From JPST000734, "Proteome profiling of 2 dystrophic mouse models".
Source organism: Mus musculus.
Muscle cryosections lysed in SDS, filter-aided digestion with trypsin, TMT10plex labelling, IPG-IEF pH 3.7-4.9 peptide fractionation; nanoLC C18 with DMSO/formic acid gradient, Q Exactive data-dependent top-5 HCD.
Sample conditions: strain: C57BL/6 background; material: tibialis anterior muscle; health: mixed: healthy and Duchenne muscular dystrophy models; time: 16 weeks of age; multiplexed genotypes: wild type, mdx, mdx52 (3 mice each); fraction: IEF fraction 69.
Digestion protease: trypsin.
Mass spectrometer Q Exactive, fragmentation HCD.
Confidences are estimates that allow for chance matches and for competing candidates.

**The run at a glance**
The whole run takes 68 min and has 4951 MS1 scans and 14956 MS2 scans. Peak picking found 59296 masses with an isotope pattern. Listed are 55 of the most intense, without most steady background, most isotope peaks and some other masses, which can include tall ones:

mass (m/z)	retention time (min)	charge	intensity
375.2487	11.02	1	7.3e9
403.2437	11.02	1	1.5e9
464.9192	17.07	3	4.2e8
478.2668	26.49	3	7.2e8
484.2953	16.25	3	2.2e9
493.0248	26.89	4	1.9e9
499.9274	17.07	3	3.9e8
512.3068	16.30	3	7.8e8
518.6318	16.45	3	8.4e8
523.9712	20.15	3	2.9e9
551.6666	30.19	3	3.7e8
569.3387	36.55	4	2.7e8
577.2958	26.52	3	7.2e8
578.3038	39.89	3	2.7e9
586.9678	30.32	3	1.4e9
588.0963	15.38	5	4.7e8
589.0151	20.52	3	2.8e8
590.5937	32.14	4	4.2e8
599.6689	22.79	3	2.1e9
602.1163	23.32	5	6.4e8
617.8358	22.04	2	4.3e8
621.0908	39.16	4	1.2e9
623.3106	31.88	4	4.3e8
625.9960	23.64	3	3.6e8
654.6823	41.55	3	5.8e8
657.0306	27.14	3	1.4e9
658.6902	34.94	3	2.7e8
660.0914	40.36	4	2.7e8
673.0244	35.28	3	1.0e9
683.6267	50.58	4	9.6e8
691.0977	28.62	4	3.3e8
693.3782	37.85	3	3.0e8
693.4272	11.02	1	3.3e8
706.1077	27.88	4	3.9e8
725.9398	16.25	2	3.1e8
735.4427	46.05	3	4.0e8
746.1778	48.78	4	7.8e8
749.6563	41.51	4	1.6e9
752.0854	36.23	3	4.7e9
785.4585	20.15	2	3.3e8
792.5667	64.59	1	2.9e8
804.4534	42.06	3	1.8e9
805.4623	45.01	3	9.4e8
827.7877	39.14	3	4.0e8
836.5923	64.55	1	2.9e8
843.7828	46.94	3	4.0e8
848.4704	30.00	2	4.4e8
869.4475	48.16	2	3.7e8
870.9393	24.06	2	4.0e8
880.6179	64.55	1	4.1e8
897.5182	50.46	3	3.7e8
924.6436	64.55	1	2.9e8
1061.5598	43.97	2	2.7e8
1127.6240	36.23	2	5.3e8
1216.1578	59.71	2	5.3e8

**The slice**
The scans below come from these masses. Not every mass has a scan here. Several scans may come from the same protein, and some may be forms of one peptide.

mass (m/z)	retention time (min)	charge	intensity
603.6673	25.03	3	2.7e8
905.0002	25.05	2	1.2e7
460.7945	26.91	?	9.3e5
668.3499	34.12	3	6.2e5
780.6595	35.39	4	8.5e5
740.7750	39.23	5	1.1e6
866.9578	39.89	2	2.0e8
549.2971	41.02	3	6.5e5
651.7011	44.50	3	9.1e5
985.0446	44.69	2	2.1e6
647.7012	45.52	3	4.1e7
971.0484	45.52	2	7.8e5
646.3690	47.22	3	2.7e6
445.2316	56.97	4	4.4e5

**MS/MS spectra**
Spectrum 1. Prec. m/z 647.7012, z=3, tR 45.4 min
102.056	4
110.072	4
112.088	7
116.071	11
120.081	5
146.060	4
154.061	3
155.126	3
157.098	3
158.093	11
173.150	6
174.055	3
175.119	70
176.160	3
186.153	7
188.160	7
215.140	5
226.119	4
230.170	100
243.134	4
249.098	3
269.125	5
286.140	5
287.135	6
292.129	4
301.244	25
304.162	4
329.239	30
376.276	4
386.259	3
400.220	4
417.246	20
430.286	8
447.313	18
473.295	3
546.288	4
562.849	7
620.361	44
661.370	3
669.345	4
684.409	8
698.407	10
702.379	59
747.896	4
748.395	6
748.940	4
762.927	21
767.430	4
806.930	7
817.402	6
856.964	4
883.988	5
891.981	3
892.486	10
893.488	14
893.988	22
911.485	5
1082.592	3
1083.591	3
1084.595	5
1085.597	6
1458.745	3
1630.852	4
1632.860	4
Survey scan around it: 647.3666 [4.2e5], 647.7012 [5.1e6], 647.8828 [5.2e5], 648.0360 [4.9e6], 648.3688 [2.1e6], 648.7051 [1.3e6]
Best candidate: (tmt)-VTW(kyn)FK(tmt)DGVEIER
Chance of being right: 90%
Source protein: Titin (Ttn, A2ASS6)
Assigned peaks: 102.06 (E immonium), 112.09 (R-NH3 immonium), 120.08 (F immonium), 157.10 (int. GV), 158.09 (y1-NH3), 175.12 (y1), 215.14 (int. EI-CO), 230.17 (tag ion), 243.13 (int. EI), 286.14 (int. GVE), 287.14 (y2-NH3), 292.13 (int. TW(kyn)), 301.24 (a1), 304.16 (y2), 329.24 (b1), 400.22 (y3-NH3), 417.25 (y3), 430.29 (b2), 473.30 (int. K(tmt)D), 546.29 (y4), 562.85 (b5 2+), 620.36 (b3), 661.37 (y9 2+), 698.41 (b8 2+), 702.38 (y6), 747.90 (y10-NH3 2+), 748.40 (y10-NH3 2+ iso1), 762.93 (b9 2+), 767.43 (b4), 806.93 (y11 2+), 817.40 (y7), 883.99 (b11 2+)

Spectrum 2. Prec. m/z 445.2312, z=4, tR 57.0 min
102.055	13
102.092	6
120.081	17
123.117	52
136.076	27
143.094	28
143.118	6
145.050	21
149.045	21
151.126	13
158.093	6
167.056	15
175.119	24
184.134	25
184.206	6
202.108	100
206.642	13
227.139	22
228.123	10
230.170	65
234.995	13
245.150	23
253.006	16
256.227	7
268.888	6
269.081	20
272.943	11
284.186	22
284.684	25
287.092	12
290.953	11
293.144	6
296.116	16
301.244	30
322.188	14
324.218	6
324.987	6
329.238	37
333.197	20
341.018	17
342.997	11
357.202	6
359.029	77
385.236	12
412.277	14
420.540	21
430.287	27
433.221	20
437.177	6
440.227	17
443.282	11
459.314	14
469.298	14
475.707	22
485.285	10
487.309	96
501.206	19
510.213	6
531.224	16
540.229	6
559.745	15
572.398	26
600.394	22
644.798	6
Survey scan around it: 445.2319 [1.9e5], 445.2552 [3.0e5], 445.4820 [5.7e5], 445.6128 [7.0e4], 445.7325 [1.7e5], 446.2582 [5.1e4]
Best candidate: (tmt)-VTGLYEGNTYEFR
Chance of being right: 75%
Source protein: Titin (Ttn, A2ASS6), if the peptide is right
Assigned peaks: 102.06 (E immonium), 120.08 (F immonium), 136.08 (Y immonium), 158.09 (y1-NH3), 175.12 (y1), 230.17 (tag ion), 301.24 (a1), 322.19 (y2), 329.24 (b1), 412.28 (b2-H2O), 430.29 (b2), 433.22 (y3-H2O), 459.31 (a3), 469.30 (b3-H2O), 487.31 (b3), 572.40 (a4), 600.39 (b4)

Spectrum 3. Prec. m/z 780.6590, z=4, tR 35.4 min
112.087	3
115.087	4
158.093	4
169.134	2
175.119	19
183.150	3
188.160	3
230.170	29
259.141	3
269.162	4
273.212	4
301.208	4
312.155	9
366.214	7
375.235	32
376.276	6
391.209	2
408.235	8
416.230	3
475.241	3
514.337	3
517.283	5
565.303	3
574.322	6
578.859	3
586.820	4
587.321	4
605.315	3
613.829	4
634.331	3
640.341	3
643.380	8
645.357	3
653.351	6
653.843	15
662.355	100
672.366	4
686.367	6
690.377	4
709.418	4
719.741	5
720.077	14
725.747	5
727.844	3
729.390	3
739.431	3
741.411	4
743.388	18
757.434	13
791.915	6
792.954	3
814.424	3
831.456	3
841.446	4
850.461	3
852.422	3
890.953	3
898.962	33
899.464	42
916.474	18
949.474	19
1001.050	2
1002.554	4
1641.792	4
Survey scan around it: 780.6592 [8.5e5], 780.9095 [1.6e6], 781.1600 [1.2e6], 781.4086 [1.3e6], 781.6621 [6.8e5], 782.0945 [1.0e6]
Best candidate: (tmt)-ASEASRPIMAQNPVDPPGRPEVTDVTR
Chance of being right: 99%
Source protein: Titin (Ttn, A2ASS6)
Assigned peaks: 112.09 (R-NH3 immonium), 158.09 (y1-NH3), 175.12 (y1), 230.17 (tag ion), 259.14 (y2-NH3), 273.21 (a1), 301.21 (b1), 312.16 (int. PVD), 375.24 (y3), 408.24 (int. PPGR), 416.23 (b6 2+), 517.28 (b3), 565.30 (y10 2+), 586.82 (b9 2+), 587.32 (b9 2+ iso1), 605.32 (y11-NH3 2+), 613.83 (y11 2+), 634.33 (int. PPGRPE), 653.35 (y12-H2O 2+), 653.84 (y12-NH3 2+), 662.36 (y12 2+), 672.37 (y6-H2O), 686.37 (b11 2+), 690.38 (y6), 743.39 (b12 2+), 791.92 (b13 2+), 814.42 (b6-NH3), 831.46 (b6), 841.45 (b14 2+), 898.96 (b15 2+), 899.46 (b15 2+ iso1), 916.47 (y8)

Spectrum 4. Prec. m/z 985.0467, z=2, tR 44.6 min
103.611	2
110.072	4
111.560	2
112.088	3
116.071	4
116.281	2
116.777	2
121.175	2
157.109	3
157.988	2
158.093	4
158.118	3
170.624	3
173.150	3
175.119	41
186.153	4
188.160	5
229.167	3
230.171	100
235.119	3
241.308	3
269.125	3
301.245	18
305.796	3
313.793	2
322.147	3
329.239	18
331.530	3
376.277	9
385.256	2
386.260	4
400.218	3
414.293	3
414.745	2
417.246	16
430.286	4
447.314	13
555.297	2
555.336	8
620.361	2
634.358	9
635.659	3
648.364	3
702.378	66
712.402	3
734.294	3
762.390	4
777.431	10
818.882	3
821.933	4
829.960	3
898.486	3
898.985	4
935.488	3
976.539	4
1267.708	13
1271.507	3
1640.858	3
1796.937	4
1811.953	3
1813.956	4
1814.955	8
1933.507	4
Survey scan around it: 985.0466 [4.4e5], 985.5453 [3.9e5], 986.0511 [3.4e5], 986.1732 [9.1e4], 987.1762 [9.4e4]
Relative to scan 1, the neutral mass is about 28.00 Da heavier. Recurring here: that scan's b1, b2, y1, y3 and y6. Moved by the same mass, divided by the ion's charge: scan 1's b8 2+ to 712.40.
Best candidate: (tmt)-VTW(diox)FK(tmt)DGVEIER
Chance of being right: 90%
Source protein: Titin (Ttn, A2ASS6)
Assigned peaks: 112.09 (R-NH3 immonium), 157.11 (y1-H2O), 158.09 (y1-NH3), 175.12 (y1), 230.17 (tag ion), 301.25 (a1), 329.24 (b1), 400.22 (y3-NH3), 417.25 (y3), 430.29 (b2), 620.36 (a3), 634.36 (b6 2+), 702.38 (y6), 712.40 (b8 2+), 976.54 (precursor-NH3 2+), 1267.71 (b6), 1640.86 (y11)

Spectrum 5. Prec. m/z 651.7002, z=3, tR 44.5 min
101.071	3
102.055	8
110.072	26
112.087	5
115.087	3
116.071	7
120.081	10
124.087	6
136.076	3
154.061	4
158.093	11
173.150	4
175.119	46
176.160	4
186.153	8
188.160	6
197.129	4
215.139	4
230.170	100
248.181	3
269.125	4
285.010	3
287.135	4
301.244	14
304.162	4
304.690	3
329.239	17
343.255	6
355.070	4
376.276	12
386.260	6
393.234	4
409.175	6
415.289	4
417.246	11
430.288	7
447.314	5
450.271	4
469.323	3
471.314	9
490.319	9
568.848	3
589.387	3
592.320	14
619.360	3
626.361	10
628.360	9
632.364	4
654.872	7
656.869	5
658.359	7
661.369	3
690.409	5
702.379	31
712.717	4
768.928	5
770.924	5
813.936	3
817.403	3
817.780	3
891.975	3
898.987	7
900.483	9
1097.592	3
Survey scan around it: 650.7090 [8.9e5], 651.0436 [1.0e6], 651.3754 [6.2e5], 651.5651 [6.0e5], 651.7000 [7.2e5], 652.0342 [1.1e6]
Against scan 1, this peptide measures about 12.00 Da heavier. Shared peaks include scan 1's b1, b2, y1, y2, y3, y6, y7 and y9 2+. Shifted by that mass, divided by the ion's charge: that scan's b3 to 632.36, b5 2+ to 568.85, b9 2+ to 768.93.
Best candidate: (tmt)-VTW(ox)FK(tmt)DGVEIER
Chance of being right: 90%
Source protein: Titin (Ttn, A2ASS6)
Assigned peaks: 102.06 (E immonium), 112.09 (R-NH3 immonium), 120.08 (F immonium), 158.09 (y1-NH3), 175.12 (y1), 230.17 (tag ion), 287.14 (y2-NH3), 301.24 (a1), 304.16 (y2), 329.24 (b1), 417.25 (y3), 430.29 (b2), 568.85 (b5 2+), 626.36 (b6 2+), 632.36 (b3), 654.87 (b7 2+), 661.37 (y9 2+), 702.38 (y6), 768.93 (b9 2+), 817.40 (y7)

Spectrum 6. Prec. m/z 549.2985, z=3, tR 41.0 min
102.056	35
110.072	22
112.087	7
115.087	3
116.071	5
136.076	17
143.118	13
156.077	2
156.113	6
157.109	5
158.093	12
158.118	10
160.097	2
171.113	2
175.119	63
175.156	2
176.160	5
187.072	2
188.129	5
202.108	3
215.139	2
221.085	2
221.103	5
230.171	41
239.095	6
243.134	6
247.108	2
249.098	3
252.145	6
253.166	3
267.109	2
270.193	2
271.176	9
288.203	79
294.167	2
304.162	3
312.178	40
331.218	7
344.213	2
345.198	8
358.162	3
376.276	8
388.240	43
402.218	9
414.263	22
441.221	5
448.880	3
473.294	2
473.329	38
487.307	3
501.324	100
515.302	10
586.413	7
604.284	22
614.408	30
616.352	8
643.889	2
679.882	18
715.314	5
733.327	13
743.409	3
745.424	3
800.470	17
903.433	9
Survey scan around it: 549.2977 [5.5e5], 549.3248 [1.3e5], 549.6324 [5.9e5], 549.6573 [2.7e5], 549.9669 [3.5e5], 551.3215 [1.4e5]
Best candidate: (tmt)-TGLIEGLEYEHR
Chance of being right: 99%
Source protein: Titin (Ttn, A2ASS6)
Assigned peaks: 102.06 (E immonium), 110.07 (H immonium), 112.09 (R-NH3 immonium), 136.08 (Y immonium), 143.12 (int. GL-CO), 157.11 (y1-H2O), 158.09 (y1-NH3), 171.11 (int. GL), 175.12 (y1), 187.07 (int. EG), 215.14 (int. IE-CO), 230.17 (tag ion), 243.13 (int. IE), 249.10 (int. EH-H2O), 267.11 (int. EH), 294.17 (y2-H2O), 312.18 (y2), 331.22 (b1), 358.16 (y5-H2O 2+), 388.24 (b2), 441.22 (y3), 473.33 (a3), 501.32 (b3), 586.41 (a4), 604.28 (y4), 614.41 (b4), 715.31 (y5-H2O), 733.33 (y5), 800.47 (b6), 903.43 (y7)

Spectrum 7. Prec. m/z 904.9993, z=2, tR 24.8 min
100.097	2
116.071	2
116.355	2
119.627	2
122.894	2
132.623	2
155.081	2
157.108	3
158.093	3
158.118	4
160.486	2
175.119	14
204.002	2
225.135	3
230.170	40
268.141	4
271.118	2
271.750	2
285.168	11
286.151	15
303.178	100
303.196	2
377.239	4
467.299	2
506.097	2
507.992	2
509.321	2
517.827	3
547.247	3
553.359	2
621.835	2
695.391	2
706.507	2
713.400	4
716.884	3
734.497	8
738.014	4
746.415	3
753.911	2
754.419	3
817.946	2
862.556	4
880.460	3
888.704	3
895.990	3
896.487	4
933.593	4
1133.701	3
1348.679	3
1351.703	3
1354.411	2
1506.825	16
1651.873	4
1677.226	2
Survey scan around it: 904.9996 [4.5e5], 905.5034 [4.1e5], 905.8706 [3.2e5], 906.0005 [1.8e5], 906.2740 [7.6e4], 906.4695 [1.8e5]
Best candidate: (tmt)-FK(tmt)QATVEEDQR
Chance of being right: 99%
Source protein: Titin (Ttn, A2ASS6)
Assigned peaks: 157.11 (y1-H2O), 158.09 (y1-NH3), 175.12 (y1), 230.17 (tag ion), 285.17 (y2-H2O), 286.15 (y2-NH3), 303.18 (y2), 377.24 (b1), 517.83 (b5 2+), 547.25 (y4), 706.51 (a2), 716.88 (y10 2+), 734.50 (b2), 753.91 (b9 2+), 754.42 (b9 2+ iso1), 817.95 (b10 2+), 862.56 (b3), 895.99 (precursor-H2O 2+), 896.49 (precursor-NH3 2+), 933.59 (b4), 1133.70 (b6), 1506.83 (b9)

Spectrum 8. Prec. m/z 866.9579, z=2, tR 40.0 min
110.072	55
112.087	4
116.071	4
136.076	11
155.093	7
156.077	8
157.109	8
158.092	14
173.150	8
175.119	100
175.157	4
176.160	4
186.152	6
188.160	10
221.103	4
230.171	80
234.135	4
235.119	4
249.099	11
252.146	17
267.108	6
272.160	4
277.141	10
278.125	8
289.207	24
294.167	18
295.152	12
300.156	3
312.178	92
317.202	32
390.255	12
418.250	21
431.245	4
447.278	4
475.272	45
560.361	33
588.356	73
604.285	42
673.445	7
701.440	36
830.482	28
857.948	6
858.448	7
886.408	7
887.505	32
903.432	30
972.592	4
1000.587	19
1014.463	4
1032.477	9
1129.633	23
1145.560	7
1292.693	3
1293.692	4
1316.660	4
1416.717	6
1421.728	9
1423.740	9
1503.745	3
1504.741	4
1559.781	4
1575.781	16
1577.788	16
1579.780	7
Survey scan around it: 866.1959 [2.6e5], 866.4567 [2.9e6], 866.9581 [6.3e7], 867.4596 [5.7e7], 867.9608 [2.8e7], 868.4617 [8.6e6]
Compared with scan 6, this peptide measures about 87.03 Da heavier. The peaks in common include that scan's y1, y2, y4 and y7. Shifted by that mass: scan 6's b1 to 418.25 (b2 here), b2 to 475.27 (b3 here), b3 to 588.36 (b4 here), b4 to 701.44 (b5 here), b6 to 887.51 (b7 here).
Best candidate: (tmt)-STGLIEGLEYEHR
Chance of being right: 99%
Source protein: Titin (Ttn, A2ASS6)
Assigned peaks: 110.07 (H immonium), 112.09 (R-NH3 immonium), 136.08 (Y immonium), 157.11 (y1-H2O), 158.09 (y1-NH3), 175.12 (y1), 230.17 (tag ion), 249.10 (int. EH-H2O), 267.11 (int. EH), 272.16 (int. TGL), 289.21 (a1), 294.17 (y2-H2O), 295.15 (y2-NH3), 300.16 (int. IEG), 312.18 (y2), 317.20 (b1), 390.26 (a2), 418.25 (b2), 447.28 (a3), 475.27 (b3), 560.36 (a4), 588.36 (b4), 604.29 (y4), 673.45 (a5), 701.44 (b5), 830.48 (b6), 857.95 (precursor-H2O 2+), 858.45 (precursor-NH3 2+), 886.41 (y7-NH3), 887.51 (b7), 903.43 (y7), 972.59 (a8), 1000.59 (b8), 1014.46 (y8-H2O), 1032.48 (y8), 1129.63 (b9), 1145.56 (y9), 1292.69 (b10), 1293.69 (b10 iso1), 1416.72 (y12), 1421.73 (b11)

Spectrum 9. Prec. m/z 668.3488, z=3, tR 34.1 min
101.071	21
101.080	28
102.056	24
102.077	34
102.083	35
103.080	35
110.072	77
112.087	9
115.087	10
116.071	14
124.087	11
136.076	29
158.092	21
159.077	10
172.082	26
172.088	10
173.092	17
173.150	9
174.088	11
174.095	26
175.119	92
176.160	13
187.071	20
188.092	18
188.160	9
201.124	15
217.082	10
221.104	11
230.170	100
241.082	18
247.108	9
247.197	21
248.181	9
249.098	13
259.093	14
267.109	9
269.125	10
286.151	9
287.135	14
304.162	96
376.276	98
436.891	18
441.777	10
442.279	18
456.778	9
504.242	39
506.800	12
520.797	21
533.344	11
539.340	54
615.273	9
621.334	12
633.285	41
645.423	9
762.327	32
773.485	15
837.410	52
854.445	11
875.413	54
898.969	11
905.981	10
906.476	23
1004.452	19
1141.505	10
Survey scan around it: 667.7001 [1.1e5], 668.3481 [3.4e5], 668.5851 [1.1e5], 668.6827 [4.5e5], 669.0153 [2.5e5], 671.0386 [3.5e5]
Best candidate: TRYTVTDLQAGEEYK(tmt)
Chance of being right: 80%
Source protein: Titin (Ttn, A2ASS6), if the peptide is right
Assigned peaks: 101.07 (Q immonium), 102.06 (E immonium), 112.09 (R-NH3 immonium), 136.08 (Y immonium), 230.17 (tag ion), 376.28 (y1), 539.34 (y2), 621.33 (b5), 837.41 (b7), 854.45 (y5)

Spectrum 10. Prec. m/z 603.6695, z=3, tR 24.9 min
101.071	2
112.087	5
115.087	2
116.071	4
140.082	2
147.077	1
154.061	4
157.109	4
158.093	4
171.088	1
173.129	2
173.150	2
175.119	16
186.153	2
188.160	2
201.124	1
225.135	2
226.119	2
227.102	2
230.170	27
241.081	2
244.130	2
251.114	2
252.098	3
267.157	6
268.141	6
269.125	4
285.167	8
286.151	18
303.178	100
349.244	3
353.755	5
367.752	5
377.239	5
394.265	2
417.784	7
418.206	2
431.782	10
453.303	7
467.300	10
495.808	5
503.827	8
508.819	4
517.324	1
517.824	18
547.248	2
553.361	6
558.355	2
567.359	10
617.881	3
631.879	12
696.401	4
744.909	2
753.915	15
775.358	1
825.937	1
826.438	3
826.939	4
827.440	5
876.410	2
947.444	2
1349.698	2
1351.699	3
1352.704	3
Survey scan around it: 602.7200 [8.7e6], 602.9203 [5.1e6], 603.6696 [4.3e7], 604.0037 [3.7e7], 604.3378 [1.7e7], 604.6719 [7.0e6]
Same neutral mass as scan 7, in a different charge state and at about the same time. The peaks in common include that scan's b1, b5 2+, b9 2+, y1, y2 and y4.
Best candidate: (tmt)-FK(tmt)QATVEEDQR
Chance of being right: 99%
Source protein: Titin (Ttn, A2ASS6)
Assigned peaks: 101.07 (Q immonium), 112.09 (R-NH3 immonium), 157.11 (y1-H2O), 158.09 (y1-NH3), 173.13 (int. TV-CO), 175.12 (y1), 201.12 (int. TV), 230.17 (tag ion), 285.17 (y2-H2O), 286.15 (y2-NH3), 303.18 (y2), 349.24 (a1), 367.75 (b2 2+), 377.24 (b1), 418.21 (y3), 431.78 (b3 2+), 467.30 (b4 2+), 508.82 (b5-H2O 2+), 517.82 (b5 2+), 547.25 (y4), 558.36 (b6-H2O 2+), 567.36 (b6 2+), 631.88 (b7 2+), 696.40 (b8 2+), 744.91 (b9-H2O 2+), 753.92 (b9 2+), 775.36 (y6), 876.41 (y7), 947.44 (y8)

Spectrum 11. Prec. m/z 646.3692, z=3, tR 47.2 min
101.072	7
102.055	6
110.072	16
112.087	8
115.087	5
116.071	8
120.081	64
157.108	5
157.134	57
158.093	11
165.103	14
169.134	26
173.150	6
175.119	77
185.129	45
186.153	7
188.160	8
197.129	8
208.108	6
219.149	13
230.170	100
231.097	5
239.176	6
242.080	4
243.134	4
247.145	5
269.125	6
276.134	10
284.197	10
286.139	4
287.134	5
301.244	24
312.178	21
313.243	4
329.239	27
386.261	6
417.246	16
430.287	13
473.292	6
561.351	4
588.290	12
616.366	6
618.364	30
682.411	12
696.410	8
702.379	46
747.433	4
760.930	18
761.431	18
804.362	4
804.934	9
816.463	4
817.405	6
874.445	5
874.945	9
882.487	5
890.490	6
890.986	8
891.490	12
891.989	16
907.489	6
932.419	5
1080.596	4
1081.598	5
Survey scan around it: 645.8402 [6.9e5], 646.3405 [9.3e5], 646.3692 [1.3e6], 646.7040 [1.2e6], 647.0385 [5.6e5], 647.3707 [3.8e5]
Compared with scan 1, the neutral mass is about 4.00 Da lighter. Shared peaks include that scan's b1, b2, y1, y3, y6 and y7. Shifted by that mass, divided by the ion's charge: that scan's b3 to 616.37, b8 2+ to 696.41, b9 2+ to 760.93, y11 2+ to 804.93.
Best candidate: (tmt)-VTWFK(tmt)DGVEIER
Chance of being right: 99%
Source protein: Titin (Ttn, A2ASS6)
Assigned peaks: 102.06 (E immonium), 112.09 (R-NH3 immonium), 120.08 (F immonium), 157.11 (y1-H2O), 158.09 (y1-NH3), 175.12 (y1), 230.17 (tag ion), 286.14 (int. GVE), 287.13 (y2-NH3), 301.24 (a1), 329.24 (b1), 417.25 (y3), 430.29 (b2), 616.37 (b3), 618.36 (b6 2+), 696.41 (b8 2+), 702.38 (y6), 760.93 (b9 2+), 761.43 (b9 2+ iso1), 804.93 (y11 2+), 817.41 (y7)

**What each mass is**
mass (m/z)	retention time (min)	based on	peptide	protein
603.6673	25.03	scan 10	(tmt)-FK(tmt)QATVEEDQR	Ttn
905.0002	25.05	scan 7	(tmt)-FK(tmt)QATVEEDQR	Ttn
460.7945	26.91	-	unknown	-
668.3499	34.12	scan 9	TRYTVTDLQAGEEYK(tmt) (uncertain)	Ttn, if the peptide is right
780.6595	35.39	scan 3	(tmt)-ASEASRPIMAQNPVDPPGRPEVTDVTR	Ttn
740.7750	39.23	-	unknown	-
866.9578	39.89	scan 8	(tmt)-STGLIEGLEYEHR	Ttn
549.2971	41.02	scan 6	(tmt)-TGLIEGLEYEHR	Ttn
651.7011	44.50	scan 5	(tmt)-VTW(ox)FK(tmt)DGVEIER	Ttn
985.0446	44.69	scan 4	(tmt)-VTW(diox)FK(tmt)DGVEIER	Ttn
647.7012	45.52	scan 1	(tmt)-VTW(kyn)FK(tmt)DGVEIER	Ttn
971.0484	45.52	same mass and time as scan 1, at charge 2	(tmt)-VTW(kyn)FK(tmt)DGVEIER	Ttn
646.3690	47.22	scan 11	(tmt)-VTWFK(tmt)DGVEIER	Ttn
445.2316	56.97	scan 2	(tmt)-VTGLYEGNTYEFR (uncertain)	Ttn, if the peptide is right

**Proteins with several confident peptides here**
- Scans 1, 3, 4, 5, 6, 7, 8, 10 and 11: 5 peptides of Titin (Ttn, A2ASS6). These scans cover residues 29779-29790, 30715-30741, 31782-31794 and 33768-33778 of its 35213 residues. Scans 2 and 9 may belong here too.